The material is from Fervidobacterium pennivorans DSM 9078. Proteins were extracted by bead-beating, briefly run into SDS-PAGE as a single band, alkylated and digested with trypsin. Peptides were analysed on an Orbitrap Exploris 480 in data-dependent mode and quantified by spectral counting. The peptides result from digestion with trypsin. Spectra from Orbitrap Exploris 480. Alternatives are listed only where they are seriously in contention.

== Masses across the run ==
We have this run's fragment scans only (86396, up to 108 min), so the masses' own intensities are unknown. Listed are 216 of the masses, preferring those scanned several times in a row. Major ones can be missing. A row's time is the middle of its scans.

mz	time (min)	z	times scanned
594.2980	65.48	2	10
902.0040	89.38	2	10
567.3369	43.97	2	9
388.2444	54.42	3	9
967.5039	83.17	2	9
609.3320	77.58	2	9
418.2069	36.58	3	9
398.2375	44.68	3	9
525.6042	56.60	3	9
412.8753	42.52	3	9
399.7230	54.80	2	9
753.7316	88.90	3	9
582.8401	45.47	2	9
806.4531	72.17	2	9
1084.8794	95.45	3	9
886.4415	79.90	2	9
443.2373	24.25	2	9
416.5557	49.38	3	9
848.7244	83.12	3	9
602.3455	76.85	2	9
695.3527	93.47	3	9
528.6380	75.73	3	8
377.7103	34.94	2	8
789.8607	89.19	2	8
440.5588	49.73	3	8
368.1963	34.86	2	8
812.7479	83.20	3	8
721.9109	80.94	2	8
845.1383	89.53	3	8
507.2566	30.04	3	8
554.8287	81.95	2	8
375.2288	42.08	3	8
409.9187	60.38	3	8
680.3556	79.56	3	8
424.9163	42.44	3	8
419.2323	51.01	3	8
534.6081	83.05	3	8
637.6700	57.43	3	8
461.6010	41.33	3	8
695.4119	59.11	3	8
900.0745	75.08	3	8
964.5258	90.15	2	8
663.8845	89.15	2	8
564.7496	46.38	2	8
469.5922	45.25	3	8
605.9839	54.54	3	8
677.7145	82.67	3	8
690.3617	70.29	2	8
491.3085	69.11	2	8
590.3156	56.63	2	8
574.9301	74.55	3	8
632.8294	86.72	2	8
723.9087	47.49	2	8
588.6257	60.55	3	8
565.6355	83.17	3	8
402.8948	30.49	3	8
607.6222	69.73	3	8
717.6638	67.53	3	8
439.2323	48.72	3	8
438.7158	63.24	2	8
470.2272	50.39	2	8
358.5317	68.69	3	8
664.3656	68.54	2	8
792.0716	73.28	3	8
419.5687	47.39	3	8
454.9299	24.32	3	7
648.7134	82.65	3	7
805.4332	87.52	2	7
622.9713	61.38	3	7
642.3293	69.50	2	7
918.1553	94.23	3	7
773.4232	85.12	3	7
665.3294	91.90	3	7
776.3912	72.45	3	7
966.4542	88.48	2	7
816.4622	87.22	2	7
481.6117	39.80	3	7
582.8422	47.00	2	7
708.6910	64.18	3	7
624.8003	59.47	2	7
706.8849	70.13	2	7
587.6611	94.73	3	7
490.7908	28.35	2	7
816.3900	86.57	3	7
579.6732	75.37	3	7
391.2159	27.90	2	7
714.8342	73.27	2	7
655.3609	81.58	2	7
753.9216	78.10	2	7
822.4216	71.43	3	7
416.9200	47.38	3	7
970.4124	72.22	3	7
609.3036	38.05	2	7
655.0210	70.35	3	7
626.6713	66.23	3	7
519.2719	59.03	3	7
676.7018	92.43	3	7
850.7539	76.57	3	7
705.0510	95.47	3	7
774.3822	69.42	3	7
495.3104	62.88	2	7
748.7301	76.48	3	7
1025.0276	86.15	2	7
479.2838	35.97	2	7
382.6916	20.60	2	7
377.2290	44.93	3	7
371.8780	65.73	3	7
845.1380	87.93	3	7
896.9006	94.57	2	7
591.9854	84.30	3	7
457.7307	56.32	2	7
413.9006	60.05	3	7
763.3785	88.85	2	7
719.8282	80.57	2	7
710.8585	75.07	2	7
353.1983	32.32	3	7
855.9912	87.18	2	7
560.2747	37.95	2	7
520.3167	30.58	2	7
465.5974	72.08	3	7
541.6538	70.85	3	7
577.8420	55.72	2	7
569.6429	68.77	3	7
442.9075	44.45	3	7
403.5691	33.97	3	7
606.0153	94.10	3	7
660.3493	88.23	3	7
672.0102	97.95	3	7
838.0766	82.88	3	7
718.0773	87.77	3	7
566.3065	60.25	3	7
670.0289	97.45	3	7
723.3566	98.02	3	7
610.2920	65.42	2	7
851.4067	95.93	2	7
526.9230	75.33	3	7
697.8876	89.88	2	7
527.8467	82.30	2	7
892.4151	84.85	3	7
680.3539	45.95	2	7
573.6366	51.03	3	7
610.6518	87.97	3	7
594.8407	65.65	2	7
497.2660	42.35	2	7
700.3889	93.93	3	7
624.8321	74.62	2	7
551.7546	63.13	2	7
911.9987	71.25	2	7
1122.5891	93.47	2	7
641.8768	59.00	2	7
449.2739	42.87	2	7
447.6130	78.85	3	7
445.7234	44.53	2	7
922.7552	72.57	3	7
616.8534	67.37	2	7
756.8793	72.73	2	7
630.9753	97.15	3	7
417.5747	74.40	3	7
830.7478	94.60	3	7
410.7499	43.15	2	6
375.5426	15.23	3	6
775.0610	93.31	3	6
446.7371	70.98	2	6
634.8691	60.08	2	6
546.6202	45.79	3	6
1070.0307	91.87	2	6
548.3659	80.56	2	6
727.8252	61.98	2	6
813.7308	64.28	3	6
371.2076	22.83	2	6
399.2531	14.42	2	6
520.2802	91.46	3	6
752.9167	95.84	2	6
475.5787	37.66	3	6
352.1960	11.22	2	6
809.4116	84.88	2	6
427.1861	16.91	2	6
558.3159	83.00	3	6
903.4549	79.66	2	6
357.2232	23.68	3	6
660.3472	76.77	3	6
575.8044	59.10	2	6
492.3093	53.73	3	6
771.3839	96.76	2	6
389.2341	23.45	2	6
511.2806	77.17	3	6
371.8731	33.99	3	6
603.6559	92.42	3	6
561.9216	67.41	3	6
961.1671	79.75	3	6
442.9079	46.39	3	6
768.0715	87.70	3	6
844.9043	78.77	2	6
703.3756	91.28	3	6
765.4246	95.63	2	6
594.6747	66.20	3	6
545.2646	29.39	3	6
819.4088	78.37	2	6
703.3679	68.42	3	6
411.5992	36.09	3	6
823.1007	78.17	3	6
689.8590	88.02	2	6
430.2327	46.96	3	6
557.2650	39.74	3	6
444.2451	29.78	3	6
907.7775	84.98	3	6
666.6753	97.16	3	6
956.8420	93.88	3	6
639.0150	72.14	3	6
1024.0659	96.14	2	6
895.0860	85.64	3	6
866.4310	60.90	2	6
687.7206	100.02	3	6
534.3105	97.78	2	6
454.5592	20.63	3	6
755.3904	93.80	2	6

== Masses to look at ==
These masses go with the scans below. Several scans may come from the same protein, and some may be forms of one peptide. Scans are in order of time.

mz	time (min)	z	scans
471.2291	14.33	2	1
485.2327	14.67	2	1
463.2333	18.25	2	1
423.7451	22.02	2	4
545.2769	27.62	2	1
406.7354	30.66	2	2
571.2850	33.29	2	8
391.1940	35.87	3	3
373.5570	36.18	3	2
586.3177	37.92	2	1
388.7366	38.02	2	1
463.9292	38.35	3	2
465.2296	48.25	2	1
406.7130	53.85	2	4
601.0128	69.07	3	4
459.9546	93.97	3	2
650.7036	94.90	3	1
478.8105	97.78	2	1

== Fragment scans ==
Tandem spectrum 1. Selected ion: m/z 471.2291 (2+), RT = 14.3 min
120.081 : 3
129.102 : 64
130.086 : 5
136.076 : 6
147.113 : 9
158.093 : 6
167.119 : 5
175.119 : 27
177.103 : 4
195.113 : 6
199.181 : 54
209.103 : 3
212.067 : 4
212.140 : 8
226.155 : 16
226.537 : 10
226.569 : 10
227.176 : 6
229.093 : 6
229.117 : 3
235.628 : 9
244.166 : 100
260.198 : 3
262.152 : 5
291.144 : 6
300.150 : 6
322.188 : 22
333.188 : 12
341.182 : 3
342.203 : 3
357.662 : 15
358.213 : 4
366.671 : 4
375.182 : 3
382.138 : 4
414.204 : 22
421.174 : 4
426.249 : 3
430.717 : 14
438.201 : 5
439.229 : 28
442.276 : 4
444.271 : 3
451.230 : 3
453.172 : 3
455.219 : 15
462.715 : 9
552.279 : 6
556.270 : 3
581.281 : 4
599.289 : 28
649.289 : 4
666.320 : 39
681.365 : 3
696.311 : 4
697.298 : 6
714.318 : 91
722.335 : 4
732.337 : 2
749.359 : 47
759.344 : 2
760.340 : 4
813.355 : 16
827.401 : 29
Matched peaks: 120.081: Imm-F, 158.093: y1-NH3, 175.119: y1, 212.140: b2-CH4SO, 322.188: y2, 439.229: prec-CH4SO^2+, 451.230: y3, 462.715: prec-NH3^2+, 552.279: y4, 556.270: b5-CH4SO, 649.289: y5-NH3, 666.320: y5, 749.359: y6-CH4SO, 813.355: y6
Ranked matches:
* KM(+15.99)NTEFR (prob. 0.99)
Source protein: ABC-type dipeptide/oligopeptide/nickel transport system, permease component (Ferpe_0612, H9UB49)

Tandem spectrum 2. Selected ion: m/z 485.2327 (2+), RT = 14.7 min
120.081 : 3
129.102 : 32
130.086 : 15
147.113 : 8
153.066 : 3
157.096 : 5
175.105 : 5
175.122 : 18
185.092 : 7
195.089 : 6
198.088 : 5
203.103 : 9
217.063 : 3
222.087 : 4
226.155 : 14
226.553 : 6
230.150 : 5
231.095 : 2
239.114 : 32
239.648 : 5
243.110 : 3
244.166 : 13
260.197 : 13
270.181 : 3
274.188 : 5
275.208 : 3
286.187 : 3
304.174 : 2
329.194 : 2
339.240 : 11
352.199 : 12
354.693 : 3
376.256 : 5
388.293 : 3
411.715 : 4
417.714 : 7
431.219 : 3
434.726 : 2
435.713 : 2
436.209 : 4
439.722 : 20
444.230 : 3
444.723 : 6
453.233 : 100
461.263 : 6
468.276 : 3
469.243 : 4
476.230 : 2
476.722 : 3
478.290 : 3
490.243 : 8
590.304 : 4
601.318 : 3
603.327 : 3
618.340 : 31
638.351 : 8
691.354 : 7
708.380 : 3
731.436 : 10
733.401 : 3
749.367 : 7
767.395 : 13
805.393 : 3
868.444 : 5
Matched peaks: 120.081: Imm-F, 175.122: y1, 198.088: b2-CH4SO, 304.174: y4^2+, 354.693: y5^2+, 411.715: y6^2+, 453.233: prec-CH4SO^2+, 461.263: y3-NH3, 476.230: prec-H2O^2+, 476.722: prec-NH3^2+, 478.290: y3, 590.304: y4-NH3, 691.354: y5-NH3, 708.380: y5, 805.393: y6-NH3
Ranked matches:
* M(+15.99)NTEFRR (prob. 0.90)
Source protein: ABC-type dipeptide/oligopeptide/nickel transport system, permease component (Ferpe_0612, H9UB49)

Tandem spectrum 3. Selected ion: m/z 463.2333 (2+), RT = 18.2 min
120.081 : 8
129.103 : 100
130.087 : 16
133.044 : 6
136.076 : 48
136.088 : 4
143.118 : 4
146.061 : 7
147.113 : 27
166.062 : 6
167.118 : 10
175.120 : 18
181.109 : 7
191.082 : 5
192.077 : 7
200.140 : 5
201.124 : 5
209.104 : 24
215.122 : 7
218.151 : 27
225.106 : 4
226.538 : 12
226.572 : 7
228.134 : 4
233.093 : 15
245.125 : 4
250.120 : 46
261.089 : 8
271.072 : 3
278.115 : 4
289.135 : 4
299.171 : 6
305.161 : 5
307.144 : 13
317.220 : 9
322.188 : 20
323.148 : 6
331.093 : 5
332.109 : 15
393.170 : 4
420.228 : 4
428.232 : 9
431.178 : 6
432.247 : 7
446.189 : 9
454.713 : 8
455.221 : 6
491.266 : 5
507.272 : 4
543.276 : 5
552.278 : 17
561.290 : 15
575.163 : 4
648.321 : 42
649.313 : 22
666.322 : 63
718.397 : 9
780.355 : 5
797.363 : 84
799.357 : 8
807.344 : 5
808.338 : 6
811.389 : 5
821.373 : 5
Relative to scan 1, this peptide measures about 15.99 Da lighter. Recurring here: scan 1's y1, y2, y4 and y5. Shifted by that mass: that scan's y6 to 797.363.
Matched peaks: 120.081: Imm-F, 175.120: y1, 305.161: y2-NH3, 322.188: y2, 552.278: y4, 666.322: y5, 797.363: y6
Ranked matches:
* KMNTEFR (prob. 0.99)
Source protein: ABC-type dipeptide/oligopeptide/nickel transport system, permease component (Ferpe_0612, H9UB49)

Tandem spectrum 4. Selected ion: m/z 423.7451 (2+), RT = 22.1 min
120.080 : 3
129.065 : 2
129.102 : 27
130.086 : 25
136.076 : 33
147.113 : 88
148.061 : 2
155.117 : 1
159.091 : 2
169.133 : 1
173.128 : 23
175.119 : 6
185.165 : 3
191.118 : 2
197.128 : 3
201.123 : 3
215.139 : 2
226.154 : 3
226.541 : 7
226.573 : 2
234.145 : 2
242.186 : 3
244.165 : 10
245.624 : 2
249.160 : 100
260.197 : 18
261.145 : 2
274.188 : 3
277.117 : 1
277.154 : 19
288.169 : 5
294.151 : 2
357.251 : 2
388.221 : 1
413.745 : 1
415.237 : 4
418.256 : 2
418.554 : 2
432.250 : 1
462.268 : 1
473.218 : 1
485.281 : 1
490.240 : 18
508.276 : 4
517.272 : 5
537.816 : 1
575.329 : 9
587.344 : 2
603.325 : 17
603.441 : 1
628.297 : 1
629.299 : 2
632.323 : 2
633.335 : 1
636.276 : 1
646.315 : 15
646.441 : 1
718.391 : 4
Matched peaks: no ion series assigned
Ranked matches: not identified

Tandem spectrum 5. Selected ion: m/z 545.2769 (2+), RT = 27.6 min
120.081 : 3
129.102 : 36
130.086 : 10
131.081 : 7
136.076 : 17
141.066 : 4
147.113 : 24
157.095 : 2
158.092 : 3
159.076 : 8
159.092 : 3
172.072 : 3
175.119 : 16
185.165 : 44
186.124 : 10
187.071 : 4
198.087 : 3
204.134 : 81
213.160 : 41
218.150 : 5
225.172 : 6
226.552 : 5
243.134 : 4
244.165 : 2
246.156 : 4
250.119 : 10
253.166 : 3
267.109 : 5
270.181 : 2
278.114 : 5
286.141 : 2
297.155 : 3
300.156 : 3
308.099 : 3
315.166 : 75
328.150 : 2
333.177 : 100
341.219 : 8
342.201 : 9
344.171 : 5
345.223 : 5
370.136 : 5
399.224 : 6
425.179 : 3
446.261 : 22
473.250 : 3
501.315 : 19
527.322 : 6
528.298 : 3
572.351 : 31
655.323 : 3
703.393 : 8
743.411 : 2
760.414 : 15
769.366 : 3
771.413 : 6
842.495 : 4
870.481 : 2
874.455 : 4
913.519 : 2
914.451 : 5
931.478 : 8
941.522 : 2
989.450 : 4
Matched peaks: 131.081: a2, 141.066: b2-H2O, 158.092: y1-NH3, 159.076: b2, 175.119: y1, 198.087: b3-H2O, 246.156: y2, 345.223: y3, 370.136: b5-NH3, 501.315: y5, 572.351: y6, 703.393: y7, 760.414: y8, 874.455: y9, 914.451: y10-NH3, 931.478: y10
Ranked matches:
* GTGNGMAGVVAR (prob. 0.99)
Source protein: Sugar phosphate permease (Ferpe_1783, H9UE93)
Probable co-eluting peptide: VGYNGPC(+57.02)PPK (2+, m/z 544.76): 147.113: y1, 157.095: b2, 244.165: y2, 341.219: y3, 655.323: y6, 769.366: y7, 989.450: y9

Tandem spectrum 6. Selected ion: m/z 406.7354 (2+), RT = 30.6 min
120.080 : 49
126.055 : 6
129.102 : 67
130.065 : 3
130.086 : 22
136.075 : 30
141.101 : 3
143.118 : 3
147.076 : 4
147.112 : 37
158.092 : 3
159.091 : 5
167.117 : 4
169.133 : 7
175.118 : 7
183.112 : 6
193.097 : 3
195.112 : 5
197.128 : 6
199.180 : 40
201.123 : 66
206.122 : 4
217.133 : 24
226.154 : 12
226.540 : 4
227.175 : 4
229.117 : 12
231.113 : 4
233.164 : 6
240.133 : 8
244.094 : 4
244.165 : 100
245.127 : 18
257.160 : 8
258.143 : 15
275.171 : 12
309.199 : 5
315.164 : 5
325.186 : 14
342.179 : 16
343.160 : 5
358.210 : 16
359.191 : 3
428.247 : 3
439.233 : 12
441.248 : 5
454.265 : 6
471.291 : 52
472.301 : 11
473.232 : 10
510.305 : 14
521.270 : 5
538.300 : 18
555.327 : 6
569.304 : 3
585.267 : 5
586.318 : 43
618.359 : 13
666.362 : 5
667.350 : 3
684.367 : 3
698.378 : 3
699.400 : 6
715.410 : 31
Matched peaks: no ion series assigned
Ranked matches: unidentified

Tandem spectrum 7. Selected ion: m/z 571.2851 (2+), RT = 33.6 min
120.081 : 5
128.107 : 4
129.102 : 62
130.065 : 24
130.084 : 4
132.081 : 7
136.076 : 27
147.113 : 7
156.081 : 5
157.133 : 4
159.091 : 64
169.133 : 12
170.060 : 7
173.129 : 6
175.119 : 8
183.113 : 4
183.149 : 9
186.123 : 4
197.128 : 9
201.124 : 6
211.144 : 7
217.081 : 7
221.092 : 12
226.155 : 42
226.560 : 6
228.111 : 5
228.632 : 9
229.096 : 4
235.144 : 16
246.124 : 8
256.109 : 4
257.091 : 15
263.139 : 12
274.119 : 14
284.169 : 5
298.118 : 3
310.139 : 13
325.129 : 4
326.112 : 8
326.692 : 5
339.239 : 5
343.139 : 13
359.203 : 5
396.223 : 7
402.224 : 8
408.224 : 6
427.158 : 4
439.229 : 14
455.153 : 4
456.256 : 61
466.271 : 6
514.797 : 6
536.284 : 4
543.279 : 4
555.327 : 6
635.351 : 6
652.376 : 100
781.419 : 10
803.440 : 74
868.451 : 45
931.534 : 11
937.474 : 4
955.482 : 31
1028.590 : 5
Matched peaks: 159.091: Imm-W, 169.133: internal-PV-CO, 175.119: y1, 197.128: internal-PV, 217.081: internal-SE, 246.124: a2, 256.109: b2-H2O, 274.119: b2, 326.692: y6^2+, 343.139: b3-H2O, 359.203: y3, 439.229: y4-NH3, 456.256: y4, 555.327: y5, 635.351: y6-NH3, 652.376: y6, 781.419: y7, 868.451: y8, 937.474: y9-H2O, 955.482: y9
Ranked matches:
* WSSEPVPPSR (prob. 0.99)
Source protein: ABC-type dipeptide/oligopeptide/nickel transport system, permease component (Ferpe_0612, H9UB49)

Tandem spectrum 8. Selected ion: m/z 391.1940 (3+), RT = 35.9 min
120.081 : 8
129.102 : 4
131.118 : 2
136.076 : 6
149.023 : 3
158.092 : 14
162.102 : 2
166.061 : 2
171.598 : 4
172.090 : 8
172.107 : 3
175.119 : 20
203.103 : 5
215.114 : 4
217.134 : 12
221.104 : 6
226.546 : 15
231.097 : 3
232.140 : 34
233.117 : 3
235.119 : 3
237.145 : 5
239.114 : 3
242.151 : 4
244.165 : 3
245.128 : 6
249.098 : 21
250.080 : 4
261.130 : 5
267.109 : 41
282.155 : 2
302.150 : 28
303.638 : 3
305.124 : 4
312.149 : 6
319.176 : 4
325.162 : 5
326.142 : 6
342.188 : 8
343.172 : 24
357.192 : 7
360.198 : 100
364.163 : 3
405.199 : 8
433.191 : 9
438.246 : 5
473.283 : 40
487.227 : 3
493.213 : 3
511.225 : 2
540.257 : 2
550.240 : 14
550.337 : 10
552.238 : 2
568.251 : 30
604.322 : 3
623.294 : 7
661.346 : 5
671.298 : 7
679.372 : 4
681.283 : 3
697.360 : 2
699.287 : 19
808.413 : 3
Matched peaks: 120.081: Imm-F, 158.092: y1-NH3, 172.090: y3-NH3^2+, 175.119: y1, 215.114: y2-NH3, 217.134: internal-PF-CO, 232.140: y2, 235.119: internal-HP, 237.145: y4^2+, 239.114: a2, 242.151: internal-IQ, 245.128: internal-PF, 249.098: b2-H2O, 267.109: b2, 302.150: internal-PFG, 342.188: y3-H2O, 343.172: y3-NH3, 360.198: y3, 364.163: b3, 433.191: internal-PFGM, 473.283: y4, 511.225: b4, 540.257: a5, 550.240: b5-H2O, 568.251: b5, 604.322: y5, 661.346: y6, 671.298: a6, 681.283: b6-H2O, 699.287: b6, 808.413: y7
Ranked matches:
* EHPFGMIQGR (prob. 0.99)
Source protein: ABC-type dipeptide/oligopeptide/nickel transport system, permease component (Ferpe_0612, H9UB49)

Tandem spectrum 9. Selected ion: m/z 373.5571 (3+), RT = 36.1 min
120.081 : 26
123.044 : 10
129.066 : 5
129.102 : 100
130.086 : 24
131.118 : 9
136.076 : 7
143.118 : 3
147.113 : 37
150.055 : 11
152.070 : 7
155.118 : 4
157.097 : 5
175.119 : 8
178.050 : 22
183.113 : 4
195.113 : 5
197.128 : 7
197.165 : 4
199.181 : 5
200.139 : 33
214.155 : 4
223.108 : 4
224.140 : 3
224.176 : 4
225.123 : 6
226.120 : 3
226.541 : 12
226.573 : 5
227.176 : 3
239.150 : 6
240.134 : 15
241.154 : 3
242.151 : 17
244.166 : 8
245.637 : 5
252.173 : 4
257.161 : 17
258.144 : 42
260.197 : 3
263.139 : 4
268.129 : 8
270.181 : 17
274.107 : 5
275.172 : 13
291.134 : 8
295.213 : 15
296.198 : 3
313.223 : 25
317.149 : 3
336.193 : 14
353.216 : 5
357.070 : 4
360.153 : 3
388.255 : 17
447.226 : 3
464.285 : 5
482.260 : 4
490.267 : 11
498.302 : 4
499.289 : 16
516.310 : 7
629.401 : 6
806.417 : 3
Matched peaks: no ion series assigned
Ranked matches: no confident match

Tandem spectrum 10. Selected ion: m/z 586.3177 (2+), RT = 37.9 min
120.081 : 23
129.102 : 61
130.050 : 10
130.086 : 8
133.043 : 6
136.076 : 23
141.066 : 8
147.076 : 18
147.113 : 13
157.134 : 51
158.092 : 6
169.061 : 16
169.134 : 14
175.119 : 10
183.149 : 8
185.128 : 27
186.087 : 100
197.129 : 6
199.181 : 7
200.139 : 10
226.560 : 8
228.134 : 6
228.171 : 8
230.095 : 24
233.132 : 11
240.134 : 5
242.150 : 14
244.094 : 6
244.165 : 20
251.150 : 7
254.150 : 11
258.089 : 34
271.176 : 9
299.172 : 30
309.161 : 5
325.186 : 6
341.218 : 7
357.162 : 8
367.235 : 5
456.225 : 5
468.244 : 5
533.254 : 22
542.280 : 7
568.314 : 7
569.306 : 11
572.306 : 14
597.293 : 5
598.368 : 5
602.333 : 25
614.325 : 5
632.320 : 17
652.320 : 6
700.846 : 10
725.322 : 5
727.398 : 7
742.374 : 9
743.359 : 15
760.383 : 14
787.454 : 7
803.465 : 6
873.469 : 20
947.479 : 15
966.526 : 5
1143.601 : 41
Matched peaks: 130.050: y1-NH3, 147.076: y1, 158.092: a2, 169.061: b2-NH3, 186.087: b2, 271.176: a3, 299.172: b3, 341.218: internal-NIL, 533.254: y4, 632.320: y5, 742.374: y6-H2O, 743.359: y6-NH3, 760.383: y6, 873.469: y7
Ranked matches:
* ANILQVKEEQ (prob. 0.99)
Source protein: ABC-type dipeptide/oligopeptide/nickel transport system, permease component (Ferpe_0612, H9UB49)

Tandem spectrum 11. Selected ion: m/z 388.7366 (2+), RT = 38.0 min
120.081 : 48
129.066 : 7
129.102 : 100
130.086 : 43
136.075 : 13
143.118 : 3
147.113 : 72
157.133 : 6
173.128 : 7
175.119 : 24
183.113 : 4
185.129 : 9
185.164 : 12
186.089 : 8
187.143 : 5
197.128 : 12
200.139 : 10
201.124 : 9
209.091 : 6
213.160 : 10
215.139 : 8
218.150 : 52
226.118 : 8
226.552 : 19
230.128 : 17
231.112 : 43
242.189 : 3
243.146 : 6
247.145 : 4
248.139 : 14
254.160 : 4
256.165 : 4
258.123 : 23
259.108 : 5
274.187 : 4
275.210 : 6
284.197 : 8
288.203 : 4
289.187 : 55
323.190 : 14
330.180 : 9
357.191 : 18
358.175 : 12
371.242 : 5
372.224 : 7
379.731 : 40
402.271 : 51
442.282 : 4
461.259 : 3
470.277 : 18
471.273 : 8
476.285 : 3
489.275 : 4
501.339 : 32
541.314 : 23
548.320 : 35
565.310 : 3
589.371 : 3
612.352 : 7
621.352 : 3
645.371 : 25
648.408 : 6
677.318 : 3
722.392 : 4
Matched peaks: 120.081: Imm-F, 129.102: y1-H2O, 130.086: y1-NH3, 147.113: y1, 157.133: internal-LA-CO, 185.129: internal-LA, 185.164: internal-VL-CO, 200.139: y2-H2O, 201.124: y2-NH3, 213.160: internal-VL, 218.150: y2, 247.145: internal-FV, 248.139: a2, 256.165: internal-LAA, 258.123: b2-H2O, 259.108: b2-NH3, 284.197: internal-VLA, 289.187: y3, 357.191: b3-H2O, 358.175: b3-NH3, 379.731: prec-H2O^2+, 402.271: y4, 470.277: b4-H2O, 501.339: y5, 541.314: b5-H2O, 612.352: b6-H2O, 648.408: y6
Ranked matches:
* QFVLAAK (prob. 0.99)
Source protein: ABC-type dipeptide/oligopeptide/nickel transport system, permease component (Ferpe_0612, H9UB49)

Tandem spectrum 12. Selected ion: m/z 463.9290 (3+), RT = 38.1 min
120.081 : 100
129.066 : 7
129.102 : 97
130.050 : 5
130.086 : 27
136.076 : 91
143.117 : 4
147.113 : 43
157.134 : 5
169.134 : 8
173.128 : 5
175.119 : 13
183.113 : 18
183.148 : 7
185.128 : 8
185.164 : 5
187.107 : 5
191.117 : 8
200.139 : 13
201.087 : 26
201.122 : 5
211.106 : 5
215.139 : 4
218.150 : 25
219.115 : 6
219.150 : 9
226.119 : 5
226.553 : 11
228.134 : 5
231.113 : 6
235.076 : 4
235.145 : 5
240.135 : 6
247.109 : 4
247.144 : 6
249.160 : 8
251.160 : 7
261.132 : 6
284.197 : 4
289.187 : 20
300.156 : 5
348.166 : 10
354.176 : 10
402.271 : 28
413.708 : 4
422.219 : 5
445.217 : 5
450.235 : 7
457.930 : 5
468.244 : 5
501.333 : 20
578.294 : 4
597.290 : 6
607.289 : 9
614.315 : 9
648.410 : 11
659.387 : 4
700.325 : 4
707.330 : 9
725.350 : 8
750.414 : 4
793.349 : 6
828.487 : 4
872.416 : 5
Relative to scan 11, this peptide measures about 613.31 Da heavier. The peaks in common include scan 11's y1, y2, y3, y4, y5 and y6.
Matched peaks: 120.081: Imm-F, 129.102: y1-H2O, 130.086: y1-NH3, 147.113: y1, 157.134: internal-LA-CO, 185.128: internal-LA, 200.139: a2, 201.122: y2-NH3, 211.106: b2-NH3, 218.150: y2, 219.150: internal-FV-CO, 228.134: b2, 247.144: internal-FV, 284.197: internal-VLA, 289.187: y3, 402.271: y4, 457.930: prec-H2O^3+, 468.244: b4-NH3, 501.333: y5, 597.290: b5-NH3, 614.315: b5, 648.410: y6, 725.350: b6-NH3, 872.416: b7-NH3
Ranked matches:
* QVKEEQFVLAAK (prob. 0.99)
Source protein: ABC-type dipeptide/oligopeptide/nickel transport system, permease component (Ferpe_0612, H9UB49)

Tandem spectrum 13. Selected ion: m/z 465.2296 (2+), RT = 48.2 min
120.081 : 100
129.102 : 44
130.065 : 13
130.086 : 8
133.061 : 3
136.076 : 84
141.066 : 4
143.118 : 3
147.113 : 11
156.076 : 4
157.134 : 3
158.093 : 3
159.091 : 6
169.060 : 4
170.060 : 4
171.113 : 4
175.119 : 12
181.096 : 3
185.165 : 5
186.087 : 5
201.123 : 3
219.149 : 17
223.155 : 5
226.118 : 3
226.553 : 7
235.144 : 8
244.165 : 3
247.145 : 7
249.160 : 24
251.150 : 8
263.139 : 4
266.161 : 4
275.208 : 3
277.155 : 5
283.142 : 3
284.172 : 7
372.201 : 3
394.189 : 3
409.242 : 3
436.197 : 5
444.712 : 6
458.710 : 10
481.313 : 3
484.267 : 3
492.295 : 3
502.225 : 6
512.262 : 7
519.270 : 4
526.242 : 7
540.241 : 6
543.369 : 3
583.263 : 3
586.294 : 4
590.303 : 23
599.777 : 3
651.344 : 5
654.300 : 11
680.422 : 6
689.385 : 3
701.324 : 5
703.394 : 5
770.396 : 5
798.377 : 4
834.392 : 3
Matched peaks: no ion series assigned
Ranked matches: unassigned

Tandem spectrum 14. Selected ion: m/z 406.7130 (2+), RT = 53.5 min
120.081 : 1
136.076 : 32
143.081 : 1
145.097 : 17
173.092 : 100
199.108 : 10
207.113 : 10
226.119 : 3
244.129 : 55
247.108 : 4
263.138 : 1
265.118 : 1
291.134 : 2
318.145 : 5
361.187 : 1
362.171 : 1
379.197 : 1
Matched peaks: no ion series assigned
Ranked matches: no confident match

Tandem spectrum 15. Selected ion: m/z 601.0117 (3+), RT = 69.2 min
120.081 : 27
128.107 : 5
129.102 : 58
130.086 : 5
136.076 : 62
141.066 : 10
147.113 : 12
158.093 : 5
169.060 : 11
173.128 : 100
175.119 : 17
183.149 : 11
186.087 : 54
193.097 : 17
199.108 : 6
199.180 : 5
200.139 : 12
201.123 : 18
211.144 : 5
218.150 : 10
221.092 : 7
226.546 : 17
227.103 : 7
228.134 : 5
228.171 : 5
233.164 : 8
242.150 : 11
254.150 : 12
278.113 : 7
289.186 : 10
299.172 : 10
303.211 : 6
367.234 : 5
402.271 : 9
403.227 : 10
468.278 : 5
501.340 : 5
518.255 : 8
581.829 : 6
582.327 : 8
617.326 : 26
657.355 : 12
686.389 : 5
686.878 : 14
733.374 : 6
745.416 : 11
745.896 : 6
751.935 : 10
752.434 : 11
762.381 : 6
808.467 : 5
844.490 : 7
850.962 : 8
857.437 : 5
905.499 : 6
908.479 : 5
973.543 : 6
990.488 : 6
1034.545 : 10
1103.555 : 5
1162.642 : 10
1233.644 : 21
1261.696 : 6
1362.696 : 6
Against scan 12, the neutral mass is about 411.25 Da heavier. Recurring here: that scan's y1, y2, y3, y4 and y5.
Matched peaks: 120.081: Imm-F, 129.102: y1-H2O, 130.086: y1-NH3, 147.113: y1, 158.093: a2, 169.060: b2-NH3, 186.087: b2, 200.139: y2-H2O, 201.123: y2-NH3, 218.150: y2, 289.186: y3, 299.172: b3, 402.271: y4, 501.340: y5, 581.829: y10^2+, 582.327: y10^2+ 13C, 686.389: y12-H2O^2+, 686.878: y12-NH3^2+, 751.935: y13^2+, 752.434: y13^2+ 13C, 808.467: y14^2+, 905.499: y8, 1034.545: y9, 1162.642: y10, 1261.696: y11
Ranked matches:
* ANILQVKEEQFVLAAK (prob. 0.99)
Source protein: ABC-type dipeptide/oligopeptide/nickel transport system, permease component (Ferpe_0612, H9UB49)

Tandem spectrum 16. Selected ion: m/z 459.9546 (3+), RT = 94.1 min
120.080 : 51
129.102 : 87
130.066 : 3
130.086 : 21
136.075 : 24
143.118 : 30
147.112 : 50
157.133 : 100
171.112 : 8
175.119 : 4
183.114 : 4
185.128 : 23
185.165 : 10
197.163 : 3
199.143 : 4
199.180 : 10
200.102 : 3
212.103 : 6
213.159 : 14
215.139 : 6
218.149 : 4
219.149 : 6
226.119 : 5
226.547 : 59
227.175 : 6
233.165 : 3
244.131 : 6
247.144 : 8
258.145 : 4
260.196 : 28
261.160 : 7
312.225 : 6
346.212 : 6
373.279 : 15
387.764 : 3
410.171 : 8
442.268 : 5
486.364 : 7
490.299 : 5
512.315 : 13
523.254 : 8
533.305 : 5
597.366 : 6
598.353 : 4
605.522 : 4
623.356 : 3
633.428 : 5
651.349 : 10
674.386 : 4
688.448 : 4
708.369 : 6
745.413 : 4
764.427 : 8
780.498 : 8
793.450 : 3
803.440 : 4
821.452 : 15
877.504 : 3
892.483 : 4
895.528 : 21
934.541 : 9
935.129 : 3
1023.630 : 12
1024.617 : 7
Matched peaks: 120.080: Imm-F, 129.102: y1-H2O, 130.086: y1-NH3, 143.118: internal-LG-CO, 147.112: y1, 157.133: a2, 171.112: internal-LG, 185.128: b2, 199.180: internal-II-CO, 227.175: internal-II, 233.165: b5-H2O^2+, 260.196: y2, 261.160: internal-FI, 373.279: y3, 410.171: internal-DFF, 486.364: y4, 512.315: y8^2+, 523.254: internal-DFFI, 597.366: y10^2+, 598.353: b6, 633.428: y5, 745.413: b7, 780.498: y6, 877.504: y7-H2O, 892.483: b8, 895.528: y7, 1023.630: y8
Ranked matches:
* ALGIKDFFIIIK (prob. 0.99)
Source protein: ABC-type dipeptide/oligopeptide/nickel transport system, permease component (Ferpe_0612, H9UB49)

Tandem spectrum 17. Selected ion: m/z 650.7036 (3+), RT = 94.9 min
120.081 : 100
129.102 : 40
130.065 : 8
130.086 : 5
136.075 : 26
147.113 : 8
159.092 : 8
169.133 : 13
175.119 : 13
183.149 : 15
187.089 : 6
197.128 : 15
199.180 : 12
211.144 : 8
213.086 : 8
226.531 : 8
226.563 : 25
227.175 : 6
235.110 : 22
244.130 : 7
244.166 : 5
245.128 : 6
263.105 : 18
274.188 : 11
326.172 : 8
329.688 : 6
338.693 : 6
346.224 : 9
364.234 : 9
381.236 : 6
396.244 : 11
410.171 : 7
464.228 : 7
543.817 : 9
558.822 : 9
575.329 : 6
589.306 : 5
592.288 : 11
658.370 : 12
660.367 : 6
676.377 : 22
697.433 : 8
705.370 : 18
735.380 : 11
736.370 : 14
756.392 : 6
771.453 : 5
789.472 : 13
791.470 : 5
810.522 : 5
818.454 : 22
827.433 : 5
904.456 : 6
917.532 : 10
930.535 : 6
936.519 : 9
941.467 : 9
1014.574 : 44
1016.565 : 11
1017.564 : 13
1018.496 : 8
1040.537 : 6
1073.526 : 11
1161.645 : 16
Matched peaks: 120.081: Imm-F, 169.133: internal-PV-CO, 175.119: y1, 183.149: internal-LP-CO, 197.128: internal-PV, 199.180: internal-IL-CO, 211.144: internal-LP, 227.175: internal-IL, 245.128: internal-FP, 329.688: b6-H2O^2+, 338.693: b6^2+, 346.224: b3-H2O, 364.234: b3, 464.228: y4, 575.329: b5, 592.288: y5, 658.370: b6-H2O, 676.377: b6, 705.370: y6, 771.453: b7-H2O, 818.454: y7, 1014.574: y9, 1161.645: y10
Ranked matches:
* HILPNTIFPVLIQASMR (prob. 0.99)
Source protein: ABC-type dipeptide/oligopeptide/nickel transport system, permease component (Ferpe_0612, H9UB49)

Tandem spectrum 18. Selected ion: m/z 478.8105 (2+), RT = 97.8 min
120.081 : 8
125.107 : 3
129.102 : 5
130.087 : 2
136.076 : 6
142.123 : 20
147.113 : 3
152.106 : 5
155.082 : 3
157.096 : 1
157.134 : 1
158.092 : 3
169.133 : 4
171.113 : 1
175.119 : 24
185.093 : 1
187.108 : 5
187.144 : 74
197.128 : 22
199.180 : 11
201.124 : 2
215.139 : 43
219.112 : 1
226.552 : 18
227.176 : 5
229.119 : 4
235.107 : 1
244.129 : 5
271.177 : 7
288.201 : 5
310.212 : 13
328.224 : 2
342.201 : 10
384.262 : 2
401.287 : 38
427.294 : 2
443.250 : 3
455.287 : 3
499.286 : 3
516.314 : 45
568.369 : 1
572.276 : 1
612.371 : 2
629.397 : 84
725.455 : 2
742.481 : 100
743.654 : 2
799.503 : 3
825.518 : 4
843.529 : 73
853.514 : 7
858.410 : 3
Matched peaks: 158.092: y1-NH3, 175.119: y1, 187.144: a2, 197.128: b2-H2O, 199.180: internal-IL-CO, 201.124: internal-LD-CO, 215.139: b2, 227.176: internal-IL, 229.119: internal-LD, 271.177: y2-NH3, 288.201: y2, 310.212: b3-H2O, 328.224: b3, 342.201: internal-ILD, 384.262: y3-NH3, 401.287: y3, 443.250: internal-TILD, 455.287: internal-ILDI, 499.286: y4-NH3, 516.314: y4, 612.371: y5-NH3, 629.397: y5, 725.455: y6-NH3, 742.481: y6, 825.518: y7-H2O, 843.529: y7
Ranked matches:
* ITILDILR (prob. 0.99)
Source protein: Sugar phosphate permease (Ferpe_1783, H9UE93)

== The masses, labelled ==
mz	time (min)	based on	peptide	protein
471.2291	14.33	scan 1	KM(+15.99)NTEFR	ABC-type dipeptide/oligopeptide/nickel transport system, permease component (H9UB49)
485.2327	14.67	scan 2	M(+15.99)NTEFRR	ABC-type dipeptide/oligopeptide/nickel transport system, permease component (H9UB49)
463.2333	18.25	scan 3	KMNTEFR	ABC-type dipeptide/oligopeptide/nickel transport system, permease component (H9UB49)
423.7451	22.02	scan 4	no label	-
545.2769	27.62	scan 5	GTGNGMAGVVAR	Sugar phosphate permease (H9UE93)
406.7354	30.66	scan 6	no label	-
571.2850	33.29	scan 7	WSSEPVPPSR	ABC-type dipeptide/oligopeptide/nickel transport system, permease component (H9UB49)
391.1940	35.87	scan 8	EHPFGMIQGR	ABC-type dipeptide/oligopeptide/nickel transport system, permease component (H9UB49)
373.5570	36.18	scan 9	no label	-
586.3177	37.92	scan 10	ANILQVKEEQ	ABC-type dipeptide/oligopeptide/nickel transport system, permease component (H9UB49)
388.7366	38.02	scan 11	QFVLAAK	ABC-type dipeptide/oligopeptide/nickel transport system, permease component (H9UB49)
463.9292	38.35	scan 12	QVKEEQFVLAAK	ABC-type dipeptide/oligopeptide/nickel transport system, permease component (H9UB49)
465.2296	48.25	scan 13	no label	-
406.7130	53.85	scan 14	no label	-
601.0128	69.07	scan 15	ANILQVKEEQFVLAAK	ABC-type dipeptide/oligopeptide/nickel transport system, permease component (H9UB49)
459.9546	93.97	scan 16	ALGIKDFFIIIK	ABC-type dipeptide/oligopeptide/nickel transport system, permease component (H9UB49)
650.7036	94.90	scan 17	HILPNTIFPVLIQASMR	ABC-type dipeptide/oligopeptide/nickel transport system, permease component (H9UB49)
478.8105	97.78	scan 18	ITILDILR	Sugar phosphate permease (H9UE93)

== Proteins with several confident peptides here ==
- Scans 1, 2, 3, 7, 8, 10, 11, 12, 15, 16 and 17: 10 peptides of ABC-type dipeptide/oligopeptide/nickel transport system, permease component (Ferpe_0612, H9UB49). These scans cover residues 9-16, 76-95 and 189-233 of its 313 residues.
- Scans 5 and 18: 2 peptides of Sugar phosphate permease (Ferpe_1783, H9UE93). These scans cover residues 236-243 and 371-382 of its 433 residues.